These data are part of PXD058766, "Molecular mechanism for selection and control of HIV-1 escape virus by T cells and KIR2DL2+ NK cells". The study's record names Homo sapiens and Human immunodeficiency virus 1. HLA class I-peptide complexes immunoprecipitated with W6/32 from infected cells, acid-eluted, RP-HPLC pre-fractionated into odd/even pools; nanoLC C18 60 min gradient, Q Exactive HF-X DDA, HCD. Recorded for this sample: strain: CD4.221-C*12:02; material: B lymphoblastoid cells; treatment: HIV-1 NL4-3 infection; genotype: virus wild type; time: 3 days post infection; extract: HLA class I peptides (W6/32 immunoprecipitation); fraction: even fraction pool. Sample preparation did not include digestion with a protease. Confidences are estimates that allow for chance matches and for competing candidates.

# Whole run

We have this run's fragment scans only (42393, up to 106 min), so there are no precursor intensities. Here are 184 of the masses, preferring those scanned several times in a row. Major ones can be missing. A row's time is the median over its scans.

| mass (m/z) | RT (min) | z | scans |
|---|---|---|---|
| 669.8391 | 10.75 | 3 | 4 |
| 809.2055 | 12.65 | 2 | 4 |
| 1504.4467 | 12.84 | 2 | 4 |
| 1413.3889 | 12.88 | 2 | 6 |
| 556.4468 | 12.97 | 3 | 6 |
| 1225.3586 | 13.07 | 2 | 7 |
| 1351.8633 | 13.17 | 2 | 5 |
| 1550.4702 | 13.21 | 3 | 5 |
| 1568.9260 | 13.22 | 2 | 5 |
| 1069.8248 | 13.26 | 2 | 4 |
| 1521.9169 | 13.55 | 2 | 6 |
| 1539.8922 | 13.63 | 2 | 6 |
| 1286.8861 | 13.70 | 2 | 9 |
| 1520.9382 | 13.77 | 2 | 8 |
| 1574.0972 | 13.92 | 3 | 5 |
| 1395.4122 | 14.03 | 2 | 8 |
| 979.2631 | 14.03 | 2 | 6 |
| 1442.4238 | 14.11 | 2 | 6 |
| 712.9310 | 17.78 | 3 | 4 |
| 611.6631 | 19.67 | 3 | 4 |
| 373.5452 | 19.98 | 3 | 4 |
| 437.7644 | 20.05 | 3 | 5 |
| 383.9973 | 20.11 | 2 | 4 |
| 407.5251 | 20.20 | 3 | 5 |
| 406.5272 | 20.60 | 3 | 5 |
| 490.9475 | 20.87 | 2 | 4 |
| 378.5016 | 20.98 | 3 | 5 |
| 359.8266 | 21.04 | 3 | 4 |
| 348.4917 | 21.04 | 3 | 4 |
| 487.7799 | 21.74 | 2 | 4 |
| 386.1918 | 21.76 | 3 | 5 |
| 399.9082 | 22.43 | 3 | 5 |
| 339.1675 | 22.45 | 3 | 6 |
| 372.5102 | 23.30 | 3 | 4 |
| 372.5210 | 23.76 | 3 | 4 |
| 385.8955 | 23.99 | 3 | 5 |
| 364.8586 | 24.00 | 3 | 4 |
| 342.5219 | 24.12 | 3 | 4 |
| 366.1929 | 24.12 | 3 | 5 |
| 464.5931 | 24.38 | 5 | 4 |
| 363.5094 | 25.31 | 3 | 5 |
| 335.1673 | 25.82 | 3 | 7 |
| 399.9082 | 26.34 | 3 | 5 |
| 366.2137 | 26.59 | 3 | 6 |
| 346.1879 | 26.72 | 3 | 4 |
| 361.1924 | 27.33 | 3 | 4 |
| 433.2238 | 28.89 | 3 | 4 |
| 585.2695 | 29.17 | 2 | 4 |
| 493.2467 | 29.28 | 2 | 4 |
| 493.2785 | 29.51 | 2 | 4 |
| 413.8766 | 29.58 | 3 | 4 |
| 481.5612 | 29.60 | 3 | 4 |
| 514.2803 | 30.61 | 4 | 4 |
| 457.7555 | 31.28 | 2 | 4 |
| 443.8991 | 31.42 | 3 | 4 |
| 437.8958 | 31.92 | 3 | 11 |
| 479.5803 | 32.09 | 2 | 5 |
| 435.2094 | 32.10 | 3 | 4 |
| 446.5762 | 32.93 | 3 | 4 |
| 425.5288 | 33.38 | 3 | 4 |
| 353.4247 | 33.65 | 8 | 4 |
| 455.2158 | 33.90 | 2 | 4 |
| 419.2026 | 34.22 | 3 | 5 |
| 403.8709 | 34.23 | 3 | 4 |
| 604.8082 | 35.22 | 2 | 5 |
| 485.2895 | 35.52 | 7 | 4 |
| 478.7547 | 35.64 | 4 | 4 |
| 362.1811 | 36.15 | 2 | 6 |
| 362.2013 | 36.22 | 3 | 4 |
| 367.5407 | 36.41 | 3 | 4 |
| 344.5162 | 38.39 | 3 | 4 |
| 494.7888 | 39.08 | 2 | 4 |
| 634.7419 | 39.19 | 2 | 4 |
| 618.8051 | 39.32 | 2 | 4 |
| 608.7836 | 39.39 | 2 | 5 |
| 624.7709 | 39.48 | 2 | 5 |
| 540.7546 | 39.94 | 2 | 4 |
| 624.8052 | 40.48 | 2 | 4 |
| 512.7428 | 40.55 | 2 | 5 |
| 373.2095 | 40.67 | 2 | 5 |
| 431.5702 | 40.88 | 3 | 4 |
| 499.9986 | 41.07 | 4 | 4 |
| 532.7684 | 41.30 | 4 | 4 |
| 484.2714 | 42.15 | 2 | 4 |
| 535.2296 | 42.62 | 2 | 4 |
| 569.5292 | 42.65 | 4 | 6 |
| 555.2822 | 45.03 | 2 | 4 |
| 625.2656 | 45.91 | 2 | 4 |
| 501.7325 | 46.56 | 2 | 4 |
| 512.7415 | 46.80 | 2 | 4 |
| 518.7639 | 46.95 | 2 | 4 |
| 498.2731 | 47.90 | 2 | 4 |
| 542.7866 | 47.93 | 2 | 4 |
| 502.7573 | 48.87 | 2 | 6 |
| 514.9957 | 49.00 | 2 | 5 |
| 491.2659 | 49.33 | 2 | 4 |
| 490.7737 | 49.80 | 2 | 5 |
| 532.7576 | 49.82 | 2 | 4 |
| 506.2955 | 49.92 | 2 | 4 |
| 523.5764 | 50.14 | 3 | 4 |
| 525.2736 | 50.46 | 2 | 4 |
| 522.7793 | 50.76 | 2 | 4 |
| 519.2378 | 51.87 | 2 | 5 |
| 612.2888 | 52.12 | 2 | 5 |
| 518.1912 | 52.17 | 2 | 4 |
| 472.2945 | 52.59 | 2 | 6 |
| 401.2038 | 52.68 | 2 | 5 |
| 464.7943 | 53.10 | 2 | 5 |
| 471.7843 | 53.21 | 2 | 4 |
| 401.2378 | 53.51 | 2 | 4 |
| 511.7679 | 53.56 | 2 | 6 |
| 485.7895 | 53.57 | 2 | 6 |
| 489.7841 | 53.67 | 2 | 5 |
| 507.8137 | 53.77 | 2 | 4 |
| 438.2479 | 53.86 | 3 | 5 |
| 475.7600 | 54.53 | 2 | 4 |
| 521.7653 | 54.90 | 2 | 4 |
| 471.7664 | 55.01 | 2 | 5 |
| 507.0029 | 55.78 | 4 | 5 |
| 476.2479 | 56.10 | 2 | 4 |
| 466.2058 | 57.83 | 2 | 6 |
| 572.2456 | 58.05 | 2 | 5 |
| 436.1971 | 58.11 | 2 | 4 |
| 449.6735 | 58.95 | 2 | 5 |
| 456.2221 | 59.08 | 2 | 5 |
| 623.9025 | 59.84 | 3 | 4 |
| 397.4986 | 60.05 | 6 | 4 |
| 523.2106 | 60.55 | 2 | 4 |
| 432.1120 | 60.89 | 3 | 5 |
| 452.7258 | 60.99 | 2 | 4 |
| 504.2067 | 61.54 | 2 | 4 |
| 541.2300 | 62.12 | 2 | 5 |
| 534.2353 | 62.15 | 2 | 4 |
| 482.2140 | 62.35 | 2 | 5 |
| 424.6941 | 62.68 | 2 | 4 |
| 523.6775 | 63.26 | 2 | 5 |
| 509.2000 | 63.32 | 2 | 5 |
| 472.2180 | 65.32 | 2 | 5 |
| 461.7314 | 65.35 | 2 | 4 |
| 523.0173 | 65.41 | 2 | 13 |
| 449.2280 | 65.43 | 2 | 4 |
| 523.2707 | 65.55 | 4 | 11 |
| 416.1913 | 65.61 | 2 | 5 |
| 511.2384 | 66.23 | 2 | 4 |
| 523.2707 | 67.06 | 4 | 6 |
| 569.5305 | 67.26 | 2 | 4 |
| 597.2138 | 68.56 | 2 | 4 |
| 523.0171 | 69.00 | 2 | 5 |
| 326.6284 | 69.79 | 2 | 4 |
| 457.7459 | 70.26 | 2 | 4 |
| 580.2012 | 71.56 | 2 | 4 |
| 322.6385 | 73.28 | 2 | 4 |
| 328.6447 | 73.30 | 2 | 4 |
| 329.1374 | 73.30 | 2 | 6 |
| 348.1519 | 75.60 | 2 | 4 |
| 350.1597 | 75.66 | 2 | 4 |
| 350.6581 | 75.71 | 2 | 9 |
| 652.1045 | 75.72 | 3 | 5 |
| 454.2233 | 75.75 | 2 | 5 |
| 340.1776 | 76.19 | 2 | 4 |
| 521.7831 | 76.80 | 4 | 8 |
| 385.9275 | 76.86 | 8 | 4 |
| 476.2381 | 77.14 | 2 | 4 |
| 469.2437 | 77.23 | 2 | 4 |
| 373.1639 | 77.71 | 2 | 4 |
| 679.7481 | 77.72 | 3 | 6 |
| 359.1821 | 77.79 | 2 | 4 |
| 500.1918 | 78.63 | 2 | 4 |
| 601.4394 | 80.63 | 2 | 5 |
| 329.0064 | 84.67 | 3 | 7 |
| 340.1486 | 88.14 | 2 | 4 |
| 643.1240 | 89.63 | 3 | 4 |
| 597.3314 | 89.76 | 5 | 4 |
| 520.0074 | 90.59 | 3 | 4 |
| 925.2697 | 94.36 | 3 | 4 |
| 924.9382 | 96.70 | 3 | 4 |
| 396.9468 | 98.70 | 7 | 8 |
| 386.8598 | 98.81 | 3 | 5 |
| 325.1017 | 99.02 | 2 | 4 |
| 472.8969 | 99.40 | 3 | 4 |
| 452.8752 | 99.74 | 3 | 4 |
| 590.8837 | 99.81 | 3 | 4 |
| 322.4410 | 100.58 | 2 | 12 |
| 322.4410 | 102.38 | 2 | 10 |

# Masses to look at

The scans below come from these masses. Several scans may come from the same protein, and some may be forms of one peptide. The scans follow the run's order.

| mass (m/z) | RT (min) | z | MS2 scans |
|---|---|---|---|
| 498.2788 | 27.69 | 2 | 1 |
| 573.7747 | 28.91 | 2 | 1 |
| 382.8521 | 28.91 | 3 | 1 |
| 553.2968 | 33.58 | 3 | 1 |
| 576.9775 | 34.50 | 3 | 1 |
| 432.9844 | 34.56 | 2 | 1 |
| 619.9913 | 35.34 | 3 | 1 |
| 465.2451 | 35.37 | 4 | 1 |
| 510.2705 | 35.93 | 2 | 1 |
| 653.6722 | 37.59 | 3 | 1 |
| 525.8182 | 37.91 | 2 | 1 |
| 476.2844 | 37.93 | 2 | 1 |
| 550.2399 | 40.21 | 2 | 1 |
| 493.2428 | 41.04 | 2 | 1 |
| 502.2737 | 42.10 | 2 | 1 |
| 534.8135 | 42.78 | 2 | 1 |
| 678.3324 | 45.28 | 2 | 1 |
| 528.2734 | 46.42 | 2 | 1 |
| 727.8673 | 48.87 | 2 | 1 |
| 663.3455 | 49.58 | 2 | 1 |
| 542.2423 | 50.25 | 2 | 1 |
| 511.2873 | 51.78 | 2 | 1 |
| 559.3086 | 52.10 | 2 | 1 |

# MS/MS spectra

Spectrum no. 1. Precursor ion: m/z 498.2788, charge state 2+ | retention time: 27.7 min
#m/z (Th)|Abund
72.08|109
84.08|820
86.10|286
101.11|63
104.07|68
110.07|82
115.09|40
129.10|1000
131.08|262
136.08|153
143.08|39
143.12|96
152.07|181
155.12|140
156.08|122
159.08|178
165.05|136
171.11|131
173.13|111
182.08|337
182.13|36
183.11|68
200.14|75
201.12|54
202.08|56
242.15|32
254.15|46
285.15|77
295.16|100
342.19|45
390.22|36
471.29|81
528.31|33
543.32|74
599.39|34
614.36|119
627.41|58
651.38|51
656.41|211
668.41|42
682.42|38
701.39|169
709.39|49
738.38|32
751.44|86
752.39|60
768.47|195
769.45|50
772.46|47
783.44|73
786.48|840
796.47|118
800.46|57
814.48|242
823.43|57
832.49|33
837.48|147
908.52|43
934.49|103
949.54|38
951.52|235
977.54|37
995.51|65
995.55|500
ID: SAKKQASIY (confidence 99%)
From: Fanconi anemia group J protein (BRIP1, Q9BX63)
Assignments: a8 (786.48), imm. K-NH3 (84.08), precursor (995.55), y1 (182.08), imm. L/I (86.10), a2 (131.08), b8 (814.48), b2 (159.08), b7 (701.39), imm. Y (136.08), y7 (837.48), b6 (614.36), b8-H2O (796.47), y2 (295.16), b5 (543.32), imm. K (101.11), y6 (709.39), b7-H2O^2 (342.19), y8 (908.52)

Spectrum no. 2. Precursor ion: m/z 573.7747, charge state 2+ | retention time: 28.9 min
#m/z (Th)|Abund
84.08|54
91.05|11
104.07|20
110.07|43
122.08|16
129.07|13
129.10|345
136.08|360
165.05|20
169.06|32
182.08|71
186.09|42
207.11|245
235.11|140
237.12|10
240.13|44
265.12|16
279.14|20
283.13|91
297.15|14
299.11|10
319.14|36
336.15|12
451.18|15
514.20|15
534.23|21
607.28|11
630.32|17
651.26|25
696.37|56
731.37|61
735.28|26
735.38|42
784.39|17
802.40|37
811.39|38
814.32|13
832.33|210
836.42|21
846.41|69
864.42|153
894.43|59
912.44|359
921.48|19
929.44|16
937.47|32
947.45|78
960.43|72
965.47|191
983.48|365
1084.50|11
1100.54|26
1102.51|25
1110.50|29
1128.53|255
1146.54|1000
ID: YATDRKETY (confidence 99%)
From: ATP synthase mitochondrial F1 complex assembly factor 1 (ATPAF1, Q5TC12)
Assignments: precursor (1146.54), y8 (983.48), imm. Y (136.08), y7 (912.44), a2 (207.11), b8 (965.47), b7 (864.42), b2 (235.11), y2 (283.13), b8-H2O (947.45), y1 (182.08), b7-H2O (846.41), y7-H2O (894.43), y5 (696.37), imm. K-NH3 (84.08), b6 (735.38), y6 (811.39), a8 (937.47), a7 (836.42), y2-H2O (265.12), b4 (451.18), b3 (336.15), b5 (607.28)

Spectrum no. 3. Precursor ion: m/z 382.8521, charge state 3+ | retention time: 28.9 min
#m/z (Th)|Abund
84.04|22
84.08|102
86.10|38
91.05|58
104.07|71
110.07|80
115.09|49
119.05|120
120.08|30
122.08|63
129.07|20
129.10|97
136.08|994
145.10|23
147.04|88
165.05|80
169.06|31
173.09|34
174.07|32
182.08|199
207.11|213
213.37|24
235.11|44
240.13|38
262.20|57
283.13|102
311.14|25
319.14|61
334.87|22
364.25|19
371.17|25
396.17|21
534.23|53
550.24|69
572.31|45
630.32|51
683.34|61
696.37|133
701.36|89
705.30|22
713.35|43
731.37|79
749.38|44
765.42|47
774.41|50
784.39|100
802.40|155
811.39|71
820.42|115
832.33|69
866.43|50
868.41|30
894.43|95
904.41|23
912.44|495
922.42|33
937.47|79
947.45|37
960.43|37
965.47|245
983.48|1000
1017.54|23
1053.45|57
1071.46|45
Same neutral mass as scan 2, at another charge and at about the same time. Shared peaks include scan 2's b2, b8, y1, y2, y5, y6, y7 and y8.
ID: YATDRKETY (confidence 99%)
From: ATP synthase mitochondrial F1 complex assembly factor 1 (ATPAF1, Q5TC12)
Assignments: y8 (983.48), imm. Y (136.08), y7 (912.44), b8 (965.47), a2 (207.11), y1 (182.08), y5 (696.37), y2 (283.13), imm. K-NH3 (84.08), y7-H2O (894.43), a8 (937.47), y6 (811.39), b2 (235.11), b8-H2O (947.45), internal AT (173.09), internal AT-CO (145.10), imm. E-H2O (84.04)

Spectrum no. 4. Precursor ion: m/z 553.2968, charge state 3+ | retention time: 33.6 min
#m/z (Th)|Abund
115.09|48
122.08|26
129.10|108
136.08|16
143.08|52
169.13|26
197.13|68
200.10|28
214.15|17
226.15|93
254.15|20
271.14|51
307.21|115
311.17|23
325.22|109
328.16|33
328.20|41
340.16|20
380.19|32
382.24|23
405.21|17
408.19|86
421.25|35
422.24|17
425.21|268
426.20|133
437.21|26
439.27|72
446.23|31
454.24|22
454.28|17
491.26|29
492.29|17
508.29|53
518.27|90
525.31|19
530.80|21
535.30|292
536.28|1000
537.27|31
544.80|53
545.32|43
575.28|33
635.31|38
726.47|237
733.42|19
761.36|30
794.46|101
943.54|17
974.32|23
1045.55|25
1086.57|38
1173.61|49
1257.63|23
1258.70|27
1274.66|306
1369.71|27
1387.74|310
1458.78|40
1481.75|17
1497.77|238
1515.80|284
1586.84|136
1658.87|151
ID: AAQITQRKWEAARE (confidence 99%)
From: HLA class I histocompatibility antigen, B alpha chain (HLA-B, P01889)
Assignments: y11 (1387.74), y10 (1274.66), y12 (1515.80), y13 (1586.84), b2 (143.08), b3 (271.14), y9 (1173.61), a2 (115.09), y5 (575.28), y4 (446.23), y6 (761.36), y8 (1045.55), y10-NH3 (1257.63)

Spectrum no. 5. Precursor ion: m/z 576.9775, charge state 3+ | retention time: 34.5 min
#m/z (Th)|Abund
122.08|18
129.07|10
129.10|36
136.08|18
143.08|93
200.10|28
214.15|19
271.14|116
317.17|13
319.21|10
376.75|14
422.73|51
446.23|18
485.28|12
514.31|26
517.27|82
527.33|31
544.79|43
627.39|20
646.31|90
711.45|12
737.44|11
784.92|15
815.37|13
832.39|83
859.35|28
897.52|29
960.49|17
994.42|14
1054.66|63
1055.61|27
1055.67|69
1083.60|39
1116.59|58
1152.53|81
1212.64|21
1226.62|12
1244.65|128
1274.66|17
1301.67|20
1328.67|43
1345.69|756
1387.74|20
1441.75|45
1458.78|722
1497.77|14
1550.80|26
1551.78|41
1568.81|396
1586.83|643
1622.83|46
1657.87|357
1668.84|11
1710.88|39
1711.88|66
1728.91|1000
Relative to scan 4, the neutral mass is about 71.04 Da heavier. The peaks in common include that scan's b2 and b3. Shifted by that mass: that scan's y4 to 517.27 (y5 here), y5 to 646.31 (y6 here), y6 to 832.39 (y7 here), y8 to 1116.59 (y9 here), y9 to 1244.65 (y10 here).
ID: AAQITQRKWEAAREA (confidence 99%)
From: HLA class I histocompatibility antigen, B alpha chain (HLA-B, P01889)
Assignments: precursor (1728.91), y11 (1345.69), y12 (1458.78), y13 (1586.83), y13-H2O (1568.81), y14 (1657.87), y10 (1244.65), b3 (271.14), b2 (143.08), y6 (646.31), y7 (832.39), y5 (517.27), y9 (1116.59), b14-NH3 (1622.83), y12-NH3 (1441.75), y11-NH3 (1328.67), b9 (1083.60), b8 (897.52), internal AQ (200.10), a9 (1055.61), internal TQRK (514.31), b10 (1212.64), y4 (446.23), y8 (960.49), y13-H2O^2 (784.92), y7-NH3 (815.37)

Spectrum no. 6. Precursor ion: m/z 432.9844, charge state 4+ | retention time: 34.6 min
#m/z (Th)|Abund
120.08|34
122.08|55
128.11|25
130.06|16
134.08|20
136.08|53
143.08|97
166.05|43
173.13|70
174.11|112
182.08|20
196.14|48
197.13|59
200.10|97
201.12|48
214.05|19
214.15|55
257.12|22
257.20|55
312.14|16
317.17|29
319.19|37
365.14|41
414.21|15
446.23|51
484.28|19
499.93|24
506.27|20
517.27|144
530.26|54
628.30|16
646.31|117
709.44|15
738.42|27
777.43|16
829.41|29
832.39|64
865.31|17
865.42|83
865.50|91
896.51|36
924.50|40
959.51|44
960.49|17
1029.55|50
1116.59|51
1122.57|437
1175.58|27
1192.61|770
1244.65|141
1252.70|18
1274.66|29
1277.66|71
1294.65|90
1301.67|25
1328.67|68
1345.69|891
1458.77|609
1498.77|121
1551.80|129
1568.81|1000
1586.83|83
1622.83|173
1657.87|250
The same neutral mass as scan 5, at another charge and at about the same time. Shared peaks include that scan's y7, y8, y9, y10, y11, y12, y13 and y14.
ID: AAQITQRKWEAAREA (confidence 99%)
From: HLA class I histocompatibility antigen, B alpha chain (HLA-B, P01889)
Assignments: y13-H2O (1568.81), y11 (1345.69), y12 (1458.77), y14 (1657.87), b14-NH3 (1622.83), y5 (517.27), y10 (1244.65), y6 (646.31), internal AQ (200.10), b2 (143.08), y13 (1586.83), y11-NH3 (1328.67), y7 (832.39), y4 (446.23), y9 (1116.59), y8 (960.49), y6-H2O (628.30)

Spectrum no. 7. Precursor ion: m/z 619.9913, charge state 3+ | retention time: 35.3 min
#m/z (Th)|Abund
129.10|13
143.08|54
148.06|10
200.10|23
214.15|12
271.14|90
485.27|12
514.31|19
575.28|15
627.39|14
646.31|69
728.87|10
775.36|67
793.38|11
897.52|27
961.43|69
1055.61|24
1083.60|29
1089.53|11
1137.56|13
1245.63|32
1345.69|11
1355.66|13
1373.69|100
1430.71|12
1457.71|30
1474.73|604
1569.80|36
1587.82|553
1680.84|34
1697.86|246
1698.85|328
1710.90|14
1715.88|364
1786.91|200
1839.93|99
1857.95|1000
Relative to scan 5, the neutral mass is about 129.04 Da heavier. The peaks in common include that scan's b2, b3, b8 and b9. Moved by the same mass: scan 5's y4 to 575.28 (y5 here), y5 to 646.31 (y6 here), y6 to 775.36 (y7 here), y7 to 961.43 (y8 here), y8 to 1089.53 (y9 here).
ID: AAQITQRKWEAAREAE (confidence 99%)
From: HLA class I histocompatibility antigen, B alpha chain (HLA-B, P01889)
Assignments: precursor (1857.95), y12 (1474.73), y13 (1587.82), y14 (1715.88), y14-NH3 (1698.85), y14-H2O (1697.86), y15 (1786.91), y11 (1373.69), b3 (271.14), y6 (646.31), y8 (961.43), y7 (775.36), b2 (143.08), y13-H2O (1569.80), y10 (1245.63), y12-NH3 (1457.71), b9 (1083.60), b8 (897.52), a9 (1055.61), internal AQ (200.10), internal TQRK (514.31), y5 (575.28), b15 (1710.90), b5 (485.27), y9 (1089.53), y1 (148.06), y12-H2O^2 (728.87)

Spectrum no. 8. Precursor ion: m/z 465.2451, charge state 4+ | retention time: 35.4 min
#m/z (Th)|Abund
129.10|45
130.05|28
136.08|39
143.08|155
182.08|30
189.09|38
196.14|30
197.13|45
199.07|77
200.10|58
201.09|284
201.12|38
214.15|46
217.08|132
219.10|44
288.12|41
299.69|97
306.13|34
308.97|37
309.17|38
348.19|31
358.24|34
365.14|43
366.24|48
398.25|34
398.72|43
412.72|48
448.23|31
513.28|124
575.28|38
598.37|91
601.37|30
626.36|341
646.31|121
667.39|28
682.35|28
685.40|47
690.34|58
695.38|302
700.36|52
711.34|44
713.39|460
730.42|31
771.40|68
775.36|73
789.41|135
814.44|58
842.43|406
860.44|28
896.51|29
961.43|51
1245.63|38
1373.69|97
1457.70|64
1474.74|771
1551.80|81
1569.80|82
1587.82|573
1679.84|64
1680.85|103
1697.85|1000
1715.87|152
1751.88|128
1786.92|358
Same neutral mass as scan 7, at another charge and at about the same time. Shared peaks include scan 7's y7, y8, y10, y11, y12, y13, y14 and y15.
ID: AAQITQRKWEAAREAE (confidence 99%)
From: HLA class I histocompatibility antigen, B alpha chain (HLA-B, P01889)
Assignments: y14-H2O (1697.85), y12 (1474.74), y13 (1587.82), y15 (1786.92), y2-H2O (201.09), b2 (143.08), y14 (1715.87), y6 (646.31), y11 (1373.69), y13-H2O (1569.80), y7 (775.36), y12-NH3 (1457.70), internal AQ (200.10), y8 (961.43), y2 (219.10), y5 (575.28), y10 (1245.63), y1-H2O (130.05)

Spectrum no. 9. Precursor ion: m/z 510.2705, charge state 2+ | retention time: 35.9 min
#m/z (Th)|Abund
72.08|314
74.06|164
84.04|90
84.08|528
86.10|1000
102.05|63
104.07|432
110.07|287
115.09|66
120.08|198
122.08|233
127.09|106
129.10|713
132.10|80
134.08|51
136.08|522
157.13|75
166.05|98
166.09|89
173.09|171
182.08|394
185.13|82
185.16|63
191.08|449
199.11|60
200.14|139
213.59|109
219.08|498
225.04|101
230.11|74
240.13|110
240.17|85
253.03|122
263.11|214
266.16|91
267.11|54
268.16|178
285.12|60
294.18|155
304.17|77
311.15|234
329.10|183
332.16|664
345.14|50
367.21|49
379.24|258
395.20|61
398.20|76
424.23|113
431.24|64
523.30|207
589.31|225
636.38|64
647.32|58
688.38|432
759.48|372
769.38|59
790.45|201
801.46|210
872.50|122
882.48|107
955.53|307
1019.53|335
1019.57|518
ID: M(+15.99)AIVGTHKF (confidence 99%)
From: Monocarboxylate transporter 4 (SLC16A3, O15427)
Assignments: imm. L/I (86.10), b3 (332.16), imm. K-NH3 (84.08), b2 (219.08), a2 (191.08), y6 (688.38), precursor (1019.53), imm. V (72.08), imm. H (110.07), y7 (801.46), b8-CH4SO (790.45), imm. F (120.08), b3-CH4SO (268.16), imm. T (74.06), y2 (294.18), y8 (872.50), internal GTHK (424.23), y1 (166.09), a3 (304.17), internal VGTH (395.20), internal THK (367.21)

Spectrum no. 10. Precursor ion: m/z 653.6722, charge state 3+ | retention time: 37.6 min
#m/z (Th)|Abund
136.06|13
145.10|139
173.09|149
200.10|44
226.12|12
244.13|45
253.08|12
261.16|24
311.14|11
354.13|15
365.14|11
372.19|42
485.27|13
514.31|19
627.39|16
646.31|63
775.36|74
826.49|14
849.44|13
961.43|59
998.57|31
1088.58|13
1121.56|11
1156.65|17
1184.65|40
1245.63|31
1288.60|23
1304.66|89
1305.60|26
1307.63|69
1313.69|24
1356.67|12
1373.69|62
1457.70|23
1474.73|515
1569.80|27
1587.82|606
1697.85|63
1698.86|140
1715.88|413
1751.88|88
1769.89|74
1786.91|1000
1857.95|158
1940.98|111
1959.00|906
Relative to scan 7, this peptide measures about 101.04 Da heavier. The peaks in common include scan 7's y7, y8, y10, y11, y12, y13, y14 and y15. Moved by the same mass: scan 7's b2 to 244.13 (b3 here), b3 to 372.19 (b4 here), b8 to 998.57 (b9 here), b9 to 1184.65 (b10 here).
ID: TAAQITQRKWEAAREAE (confidence 99%)
From: HLA class I histocompatibility antigen, B alpha chain (HLA-B, P01889)
Assignments: y15 (1786.91), precursor (1959.00), y13 (1587.82), y12 (1474.73), y14 (1715.88), y16 (1857.95), b2 (173.09), y14-NH3 (1698.86), a2 (145.10), y7 (775.36), y15-NH3 (1769.89), y6 (646.31), y14-H2O (1697.85), y11 (1373.69), y8 (961.43), b3 (244.13), internal AQ (200.10), b4 (372.19), b10 (1184.65), b9 (998.57), y10 (1245.63), y13-H2O (1569.80), b11 (1313.69), y12-NH3 (1457.70), internal TQRK (514.31), a10 (1156.65), b5 (485.27), y14-H2O^2 (849.44), b3-H2O (226.12), y11-NH3 (1356.67)

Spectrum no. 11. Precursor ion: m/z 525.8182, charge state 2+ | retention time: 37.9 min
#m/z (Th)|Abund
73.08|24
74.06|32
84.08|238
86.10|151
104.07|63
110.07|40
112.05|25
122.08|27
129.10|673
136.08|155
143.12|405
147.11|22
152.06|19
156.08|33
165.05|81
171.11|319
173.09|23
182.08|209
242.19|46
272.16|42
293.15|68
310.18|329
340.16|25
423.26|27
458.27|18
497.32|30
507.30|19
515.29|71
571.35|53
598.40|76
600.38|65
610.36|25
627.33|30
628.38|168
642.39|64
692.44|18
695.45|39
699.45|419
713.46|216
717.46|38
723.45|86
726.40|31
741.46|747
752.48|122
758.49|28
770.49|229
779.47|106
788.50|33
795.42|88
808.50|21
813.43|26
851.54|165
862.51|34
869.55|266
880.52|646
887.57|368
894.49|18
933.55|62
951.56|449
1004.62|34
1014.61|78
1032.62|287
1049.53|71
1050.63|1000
ID: VATSRIIKY (confidence 99%)
From: Protein TEX261 (TEX261, Q6UWH6)
Assignments: precursor (1050.63), b7 (741.46), y7 (880.52), y8 (951.56), a2 (143.12), y2 (310.18), b2 (171.11), b8 (869.55), imm. K-NH3 (84.08), a7 (713.46), y1 (182.08), b6 (628.38), b8-H2O (851.54), imm. Y (136.08), imm. L/I (86.10), y6 (779.47), b7-H2O (723.45), b5 (515.29), y2-NH3 (293.15), a6 (600.38), y8-H2O (933.55), internal IK (242.19), b3 (272.16), y7-H2O (862.51), imm. T (74.06), y3 (423.26), b6-H2O (610.36), internal AT (173.09), internal TSRI (458.27), y5 (692.44)

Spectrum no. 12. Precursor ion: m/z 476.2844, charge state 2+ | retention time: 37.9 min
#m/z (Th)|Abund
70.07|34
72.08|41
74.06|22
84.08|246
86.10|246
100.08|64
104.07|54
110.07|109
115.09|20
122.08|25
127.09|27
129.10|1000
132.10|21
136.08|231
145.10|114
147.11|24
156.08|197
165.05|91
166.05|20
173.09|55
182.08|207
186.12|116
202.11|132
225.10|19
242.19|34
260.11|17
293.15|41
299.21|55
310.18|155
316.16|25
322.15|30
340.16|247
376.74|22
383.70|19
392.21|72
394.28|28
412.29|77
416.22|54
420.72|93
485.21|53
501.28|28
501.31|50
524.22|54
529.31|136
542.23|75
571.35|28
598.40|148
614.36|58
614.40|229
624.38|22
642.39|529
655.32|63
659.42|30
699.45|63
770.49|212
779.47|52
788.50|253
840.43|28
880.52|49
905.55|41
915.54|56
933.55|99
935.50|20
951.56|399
Against scan 11, the neutral mass is about 99.07 Da lighter. Shared peaks include scan 11's y1, y2, y6 and y7. Moved by the same mass: that scan's b3 to 173.09 (b2 here), b5 to 416.22 (b4 here), b6 to 529.31 (b5 here), b7 to 642.39 (b6 here), b8 to 770.49 (b7 here).
ID: ATSRIIKY (confidence 99%)
From: Protein TEX261 (TEX261, Q6UWH6)
Assignments: b6 (642.39), precursor (951.56), imm. K-NH3 (84.08), imm. L/I (86.10), imm. Y (136.08), a6 (614.40), b7 (770.49), y1 (182.08), y2 (310.18), b5 (529.31), a2 (145.10), b2 (173.09), b4 (416.22), y6 (779.47), a5 (501.31), y7 (880.52), y2-NH3 (293.15), b6-H2O (624.38), b7-H2O^2 (376.74), imm. T (74.06)

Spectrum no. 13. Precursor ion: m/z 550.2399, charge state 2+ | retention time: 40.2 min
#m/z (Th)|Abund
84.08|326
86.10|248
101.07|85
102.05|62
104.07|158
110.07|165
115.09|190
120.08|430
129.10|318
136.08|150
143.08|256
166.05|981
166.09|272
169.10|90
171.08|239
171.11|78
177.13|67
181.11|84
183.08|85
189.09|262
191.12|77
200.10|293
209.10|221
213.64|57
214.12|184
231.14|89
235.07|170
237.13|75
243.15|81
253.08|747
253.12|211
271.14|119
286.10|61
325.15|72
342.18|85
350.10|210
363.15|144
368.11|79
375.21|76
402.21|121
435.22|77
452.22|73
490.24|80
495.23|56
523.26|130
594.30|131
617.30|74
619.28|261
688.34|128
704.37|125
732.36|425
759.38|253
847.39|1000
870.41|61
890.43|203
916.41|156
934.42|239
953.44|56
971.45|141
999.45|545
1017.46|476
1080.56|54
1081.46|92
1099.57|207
ID: FARDELDSM(+15.99) (confidence 99%)
From: Fanconi anemia group J protein (BRIP1, Q9BX63)
Assignments: b7 (847.39), y1 (166.05), y2 (253.08), imm. F (120.08), b6 (732.36), y2-CH4SO (189.09), b5 (619.28), imm. L/I (86.10), b8 (934.42), y3-H2O (350.10), y2-H2O (235.07), b8-H2O (916.41), a6 (704.37), b4 (490.24), y3 (368.11), a2 (191.12), b3 (375.21), imm. E (102.05)

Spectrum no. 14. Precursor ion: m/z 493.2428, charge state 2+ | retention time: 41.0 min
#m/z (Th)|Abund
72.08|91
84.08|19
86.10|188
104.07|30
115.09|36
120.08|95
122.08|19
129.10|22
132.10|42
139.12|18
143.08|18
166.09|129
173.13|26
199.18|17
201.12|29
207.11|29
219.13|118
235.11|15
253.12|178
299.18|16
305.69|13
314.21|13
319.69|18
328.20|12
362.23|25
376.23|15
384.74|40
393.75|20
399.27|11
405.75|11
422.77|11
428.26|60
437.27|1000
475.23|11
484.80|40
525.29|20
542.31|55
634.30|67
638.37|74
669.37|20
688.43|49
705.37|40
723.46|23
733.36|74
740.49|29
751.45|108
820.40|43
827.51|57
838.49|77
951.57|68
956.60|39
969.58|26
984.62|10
ID: not identified

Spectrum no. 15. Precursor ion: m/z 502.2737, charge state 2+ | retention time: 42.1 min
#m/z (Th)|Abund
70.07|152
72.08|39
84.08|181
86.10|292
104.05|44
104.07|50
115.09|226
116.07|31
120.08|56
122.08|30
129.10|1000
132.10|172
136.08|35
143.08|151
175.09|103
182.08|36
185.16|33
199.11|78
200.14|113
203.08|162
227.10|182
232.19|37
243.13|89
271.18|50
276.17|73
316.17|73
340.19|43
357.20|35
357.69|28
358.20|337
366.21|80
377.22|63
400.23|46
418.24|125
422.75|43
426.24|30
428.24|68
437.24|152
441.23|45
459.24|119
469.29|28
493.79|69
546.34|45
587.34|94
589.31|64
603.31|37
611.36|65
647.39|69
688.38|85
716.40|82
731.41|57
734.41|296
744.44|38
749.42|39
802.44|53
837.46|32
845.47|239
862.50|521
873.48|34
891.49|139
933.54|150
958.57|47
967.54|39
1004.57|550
Compared with scan 9, this peptide measures about 15.99 Da lighter. Shared peaks include scan 9's y6. Shifted by that mass: scan 9's b2 to 203.08, b3 to 316.17.
ID: MAIVGTHKF (confidence 90%)
From: Monocarboxylate transporter 4 (SLC16A3, O15427)
Assignments: imm. L/I (86.10), imm. K-NH3 (84.08), b2 (203.08), a2 (175.09), y6 (688.38), y2-H2O (276.17), b3 (316.17), y8-NH3^2 (428.24), y5 (589.31), imm. F (120.08), imm. M (104.05), imm. V (72.08)

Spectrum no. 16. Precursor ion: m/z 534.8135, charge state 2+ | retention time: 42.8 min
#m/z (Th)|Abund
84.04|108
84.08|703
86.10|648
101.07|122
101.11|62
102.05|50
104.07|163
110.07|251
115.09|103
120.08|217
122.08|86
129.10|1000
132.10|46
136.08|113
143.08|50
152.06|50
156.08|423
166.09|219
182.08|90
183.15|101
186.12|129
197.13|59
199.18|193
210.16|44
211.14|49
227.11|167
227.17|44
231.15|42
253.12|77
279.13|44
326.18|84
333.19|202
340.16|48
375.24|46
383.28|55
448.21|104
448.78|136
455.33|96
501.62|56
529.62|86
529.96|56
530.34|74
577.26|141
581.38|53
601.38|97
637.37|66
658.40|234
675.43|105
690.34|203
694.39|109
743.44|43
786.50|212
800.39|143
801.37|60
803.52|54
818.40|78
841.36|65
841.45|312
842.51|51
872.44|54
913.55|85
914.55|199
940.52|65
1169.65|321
ID: KVFGPTIVAH (confidence 99%)
From: Rac GTPase-activating protein 1 (RACGAP1, Q9H0H5)
Assignments: imm. K-NH3 (84.08), imm. L/I (86.10), y1 (156.08), y8 (841.45), imm. H (110.07), imm. F (120.08), y2 (227.11), y7 (694.39), b9 (913.55), y3 (326.18), y6 (637.37), y9 (940.52), a1 (101.11), b8 (842.51), b2-NH3 (211.14), b3 (375.24), b2-H2O (210.16), b7 (743.44)

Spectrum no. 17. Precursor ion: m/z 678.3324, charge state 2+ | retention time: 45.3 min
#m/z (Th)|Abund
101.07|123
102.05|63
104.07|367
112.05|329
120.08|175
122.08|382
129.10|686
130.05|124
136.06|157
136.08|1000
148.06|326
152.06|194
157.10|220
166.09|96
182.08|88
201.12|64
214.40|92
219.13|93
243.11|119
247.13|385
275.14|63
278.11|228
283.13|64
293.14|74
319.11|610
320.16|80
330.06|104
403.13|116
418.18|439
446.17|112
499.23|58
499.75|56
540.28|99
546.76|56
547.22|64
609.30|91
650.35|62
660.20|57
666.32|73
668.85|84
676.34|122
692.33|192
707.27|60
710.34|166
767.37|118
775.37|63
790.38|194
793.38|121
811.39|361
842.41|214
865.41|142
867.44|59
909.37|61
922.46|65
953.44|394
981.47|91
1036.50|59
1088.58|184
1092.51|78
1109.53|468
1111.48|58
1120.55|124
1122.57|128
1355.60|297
ID: GVYNGKTFNQVE (confidence 99%)
From: Small ribosomal subunit protein uS19 (RPS15, P62841)
Assignments: imm. Y (136.08), a2 (129.10), b10 (1109.53), y2 (247.13), y1 (148.06), b2 (157.10), imm. F (120.08), y1-H2O (130.05), imm. Q (101.07), b9 (981.47), b3 (320.16), b10-NH3 (1092.51), y8 (922.46), imm. E (102.05), y9 (1036.50), b8 (867.44), b10-NH3^2 (546.76)

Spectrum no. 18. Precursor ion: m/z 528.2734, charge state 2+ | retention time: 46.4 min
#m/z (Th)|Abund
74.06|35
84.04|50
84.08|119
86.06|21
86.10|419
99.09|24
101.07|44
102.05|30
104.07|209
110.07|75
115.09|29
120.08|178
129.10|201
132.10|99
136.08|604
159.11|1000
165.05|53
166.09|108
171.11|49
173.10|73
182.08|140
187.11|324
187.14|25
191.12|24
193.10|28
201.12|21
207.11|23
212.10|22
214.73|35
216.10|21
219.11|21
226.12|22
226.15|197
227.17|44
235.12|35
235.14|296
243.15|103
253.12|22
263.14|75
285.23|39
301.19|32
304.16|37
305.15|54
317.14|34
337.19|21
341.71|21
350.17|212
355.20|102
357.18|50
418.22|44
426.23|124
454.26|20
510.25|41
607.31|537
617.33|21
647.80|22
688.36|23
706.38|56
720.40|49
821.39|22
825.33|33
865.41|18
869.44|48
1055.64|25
ID: SVYVPKEAY (confidence 99%)
From: Serine/threonine-protein kinase MRCK alpha (CDC42BPA, Q5VT25)
Assignments: a2 (159.11), imm. Y (136.08), y5 (607.31), b2 (187.11), internal VY-CO (235.14), b3 (350.17), internal PK (226.15), y1 (182.08), internal PKEA (426.23), imm. K-NH3 (84.08), internal PKE (355.20), internal VY (263.14), y6 (706.38), imm. E-H2O (84.04), y7 (869.44), y4 (510.25), y5^2 (304.16), imm. E (102.05), y6-H2O (688.36), y2 (253.12), internal PKE-H2O (337.19), internal VPKE (454.26)

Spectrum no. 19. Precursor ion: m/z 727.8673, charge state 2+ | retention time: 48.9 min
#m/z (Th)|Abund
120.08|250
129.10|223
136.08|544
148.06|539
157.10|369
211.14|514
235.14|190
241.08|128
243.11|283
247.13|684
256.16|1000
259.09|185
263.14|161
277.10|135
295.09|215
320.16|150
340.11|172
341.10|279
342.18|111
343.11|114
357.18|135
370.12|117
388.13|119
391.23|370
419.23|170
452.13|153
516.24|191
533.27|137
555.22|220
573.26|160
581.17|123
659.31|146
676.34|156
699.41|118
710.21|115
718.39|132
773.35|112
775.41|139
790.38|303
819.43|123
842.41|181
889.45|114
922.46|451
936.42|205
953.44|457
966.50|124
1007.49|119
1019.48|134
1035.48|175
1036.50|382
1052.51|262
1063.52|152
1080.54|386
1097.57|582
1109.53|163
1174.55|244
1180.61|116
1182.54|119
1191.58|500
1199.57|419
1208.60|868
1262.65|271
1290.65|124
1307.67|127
Compared with scan 17, the neutral mass is about 99.07 Da heavier. Recurring here: scan 17's y1, y2, y8 and y9. Shifted by that mass: that scan's b2 to 256.16 (b3 here), b3 to 419.23 (b4 here), b8 to 966.50 (b9 here), b9 to 1080.54 (b10 here), b10 to 1208.60 (b11 here).
ID: VGVYNGKTFNQVE (confidence 99%)
From: Small ribosomal subunit protein uS19 (RPS15, P62841)
Assignments: b3 (256.16), b11 (1208.60), y2 (247.13), imm. Y (136.08), y1 (148.06), b11-NH3 (1191.58), y8 (922.46), y10 (1199.57), b10 (1080.54), y9 (1036.50), a4 (391.23), b2 (157.10), internal NQ (243.11), imm. F (120.08), a2 (129.10), b5-NH3 (516.24), internal VY-CO (235.14), b4 (419.23), internal VY (263.14), b6-NH3 (573.26), b10-NH3 (1063.52), internal GVY (320.16), b5 (533.27), y3-H2O (357.18), y9-NH3 (1019.48), b7 (718.39), b12 (1307.67), b12-NH3 (1290.65), b9 (966.50), b8 (819.43), y10-NH3 (1182.54), a11 (1180.61), internal NQV (342.18)

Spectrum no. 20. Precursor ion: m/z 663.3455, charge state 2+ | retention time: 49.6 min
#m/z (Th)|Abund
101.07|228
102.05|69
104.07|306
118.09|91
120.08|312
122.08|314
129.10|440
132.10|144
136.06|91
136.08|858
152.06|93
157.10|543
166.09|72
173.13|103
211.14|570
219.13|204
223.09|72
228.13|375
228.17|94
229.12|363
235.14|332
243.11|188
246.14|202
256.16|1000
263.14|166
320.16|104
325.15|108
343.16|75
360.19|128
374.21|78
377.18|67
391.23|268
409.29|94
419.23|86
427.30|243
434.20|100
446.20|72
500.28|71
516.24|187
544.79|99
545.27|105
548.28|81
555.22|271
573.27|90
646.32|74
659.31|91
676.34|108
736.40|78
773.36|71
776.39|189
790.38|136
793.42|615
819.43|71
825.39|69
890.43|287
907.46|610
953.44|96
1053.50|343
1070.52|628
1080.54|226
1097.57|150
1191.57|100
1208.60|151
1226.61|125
Relative to scan 19, this peptide measures about 129.04 Da lighter. Shared peaks include that scan's b2, b3, b4, b8, b10 and b11. Shifted by that mass: scan 19's y2 to 118.09 (y1 here), y8 to 793.42 (y7 here), y9 to 907.46 (y8 here), y10 to 1070.52 (y9 here).
ID: VGVYNGKTFNQV (confidence 99%)
From: Small ribosomal subunit protein uS19 (RPS15, P62841)
Assignments: b3 (256.16), imm. Y (136.08), y9 (1070.52), y7 (793.42), y8 (907.46), b2 (157.10), a2 (129.10), y2-H2O (228.13), y2-NH3 (229.12), y9-NH3 (1053.50), internal VY-CO (235.14), imm. F (120.08), y8-NH3 (890.43), a4 (391.23), imm. Q (101.07), b10 (1080.54), y2 (246.14), y7-NH3 (776.39), internal NQ (243.11), b5-NH3 (516.24), internal VY (263.14), b11 (1208.60), y3 (360.19), y11 (1226.61), internal GVY (320.16), internal GVYN (434.20), b11-NH3 (1191.57), a3 (228.17), y1 (118.09), b6-NH3 (573.27), b4 (419.23), y6 (736.40), y3-NH3 (343.16), b8 (819.43), internal VYN (377.18)

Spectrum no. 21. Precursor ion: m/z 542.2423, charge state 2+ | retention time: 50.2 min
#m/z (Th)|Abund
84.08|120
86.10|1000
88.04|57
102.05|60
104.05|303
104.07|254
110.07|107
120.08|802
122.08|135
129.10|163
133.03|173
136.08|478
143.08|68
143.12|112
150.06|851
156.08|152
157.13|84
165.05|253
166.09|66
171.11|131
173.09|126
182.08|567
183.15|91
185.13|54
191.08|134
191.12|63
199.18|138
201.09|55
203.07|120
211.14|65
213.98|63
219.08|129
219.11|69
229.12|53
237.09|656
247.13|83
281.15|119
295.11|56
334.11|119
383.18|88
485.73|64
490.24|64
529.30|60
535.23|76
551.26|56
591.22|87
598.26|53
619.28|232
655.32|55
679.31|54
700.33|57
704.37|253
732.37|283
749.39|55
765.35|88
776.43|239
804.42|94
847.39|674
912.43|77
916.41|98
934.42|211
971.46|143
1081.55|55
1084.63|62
Compared with scan 13, the neutral mass is about 16.00 Da lighter. Shared peaks include that scan's b4, b5, b6, b7 and b8. Shifted by that mass: scan 13's y1 to 150.06, y2 to 237.09.
ID: FARDELDSM (confidence 99%)
From: Fanconi anemia group J protein (BRIP1, Q9BX63)
Assignments: imm. L/I (86.10), y1 (150.06), imm. F (120.08), b7 (847.39), y2 (237.09), imm. M (104.05), b6 (732.37), a6 (704.37), b5 (619.28), b8 (934.42), y2-H2O (219.08), internal DS (203.07), y3-H2O (334.11), b8-H2O (916.41), b2 (219.11), b4 (490.24), a2 (191.12), imm. E (102.05), imm. D (88.04), internal LD (229.12)

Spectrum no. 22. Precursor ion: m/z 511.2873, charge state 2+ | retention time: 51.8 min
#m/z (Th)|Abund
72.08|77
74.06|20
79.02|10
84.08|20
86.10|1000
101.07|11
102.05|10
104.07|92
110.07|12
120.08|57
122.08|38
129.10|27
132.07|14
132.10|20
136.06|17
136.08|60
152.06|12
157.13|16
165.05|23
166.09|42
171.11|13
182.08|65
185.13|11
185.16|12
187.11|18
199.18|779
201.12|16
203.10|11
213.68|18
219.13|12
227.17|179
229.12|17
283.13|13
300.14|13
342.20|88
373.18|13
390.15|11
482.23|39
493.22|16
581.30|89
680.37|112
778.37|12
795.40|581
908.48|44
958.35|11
ID: IIDVVRSGY (confidence 99%)
From: Large ribosomal subunit protein uL15 (RPL27A, P46776)
Assignments: imm. L/I (86.10), a2 (199.18), y7 (795.40), b2 (227.17), y6 (680.37), y5 (581.30), b3 (342.20), imm. V (72.08), y1 (182.08), imm. Y (136.08), y8 (908.48), y4 (482.23), internal ID (229.12), internal ID-CO (201.12), y7-NH3 (778.37)

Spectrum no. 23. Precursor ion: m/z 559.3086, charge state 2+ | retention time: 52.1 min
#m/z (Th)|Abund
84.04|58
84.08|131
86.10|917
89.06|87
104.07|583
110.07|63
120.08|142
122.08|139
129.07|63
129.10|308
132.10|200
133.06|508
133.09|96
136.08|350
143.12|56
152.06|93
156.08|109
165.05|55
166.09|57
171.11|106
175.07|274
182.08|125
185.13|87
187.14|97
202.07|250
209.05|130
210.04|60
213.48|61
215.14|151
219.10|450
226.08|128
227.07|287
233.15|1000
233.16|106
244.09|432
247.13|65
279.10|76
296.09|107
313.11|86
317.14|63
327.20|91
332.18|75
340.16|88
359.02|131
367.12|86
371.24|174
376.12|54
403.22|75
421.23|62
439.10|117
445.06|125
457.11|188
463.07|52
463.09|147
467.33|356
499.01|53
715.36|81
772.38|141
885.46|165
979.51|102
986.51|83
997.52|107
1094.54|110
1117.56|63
ID: VAKSVDDGITL (confidence 99%)
From: Sacsin (SACS, Q9NZJ4)
Assignments: y2 (233.15), imm. L/I (86.10), y1 (132.10), b9 (885.46), y2-H2O (215.14), b8 (772.38), imm. K-NH3 (84.08), b2 (171.11), b10 (986.51), b7 (715.36), a2 (143.12)

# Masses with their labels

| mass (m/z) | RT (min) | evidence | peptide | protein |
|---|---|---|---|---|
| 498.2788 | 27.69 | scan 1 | SAKKQASIY | BRIP1 |
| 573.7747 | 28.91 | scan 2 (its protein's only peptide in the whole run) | YATDRKETY | ATPAF1 (rests on one peptide) |
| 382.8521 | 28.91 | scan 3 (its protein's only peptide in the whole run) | YATDRKETY | ATPAF1 (rests on one peptide) |
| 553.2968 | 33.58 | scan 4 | AAQITQRKWEAARE | HLA-B |
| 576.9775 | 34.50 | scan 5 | AAQITQRKWEAAREA | HLA-B |
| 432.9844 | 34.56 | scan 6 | AAQITQRKWEAAREA | HLA-B |
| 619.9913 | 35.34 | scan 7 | AAQITQRKWEAAREAE | HLA-B |
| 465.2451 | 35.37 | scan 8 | AAQITQRKWEAAREAE | HLA-B |
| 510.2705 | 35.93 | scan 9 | M(+15.99)AIVGTHKF | SLC16A3 |
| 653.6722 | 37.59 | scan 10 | TAAQITQRKWEAAREAE | HLA-B |
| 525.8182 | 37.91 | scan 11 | VATSRIIKY | TEX261 |
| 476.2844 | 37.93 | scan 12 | ATSRIIKY | TEX261 |
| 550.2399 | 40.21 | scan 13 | FARDELDSM(+15.99) | BRIP1 |
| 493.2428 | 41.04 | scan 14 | unassigned | - |
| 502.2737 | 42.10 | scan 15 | MAIVGTHKF | SLC16A3 |
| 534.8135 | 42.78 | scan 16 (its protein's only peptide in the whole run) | KVFGPTIVAH | RACGAP1 (rests on one peptide) |
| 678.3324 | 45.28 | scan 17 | GVYNGKTFNQVE | RPS15 |
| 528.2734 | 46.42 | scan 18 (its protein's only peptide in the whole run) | SVYVPKEAY | CDC42BPA (rests on one peptide) |
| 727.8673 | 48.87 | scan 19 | VGVYNGKTFNQVE | RPS15 |
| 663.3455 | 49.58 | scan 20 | VGVYNGKTFNQV | RPS15 |
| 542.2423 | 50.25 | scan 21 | FARDELDSM | BRIP1 |
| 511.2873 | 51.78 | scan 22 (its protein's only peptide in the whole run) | IIDVVRSGY | RPL27A (rests on one peptide) |
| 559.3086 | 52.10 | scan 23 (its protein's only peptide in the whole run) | VAKSVDDGITL | SACS (rests on one peptide) |

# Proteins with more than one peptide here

- Scans 1, 13 and 21: 2 peptides of Fanconi anemia group J protein (BRIP1, Q9BX63). These scans cover residues 139-147 and 417-425 of its 1249 residues.
- Scans 4, 5, 6, 7, 8 and 10: 4 peptides of HLA class I histocompatibility antigen, B alpha chain (HLA-B, P01889). These scans cover residues 162-178 of its 362 residues.
- Scans 11 and 12: 2 peptides of Protein TEX261 (TEX261, Q6UWH6). These scans cover residues 39-47 of its 196 residues.
- Scans 17, 19 and 20: 3 peptides of Small ribosomal subunit protein uS19 (RPS15, P62841). These scans cover residues 94-106 of its 145 residues.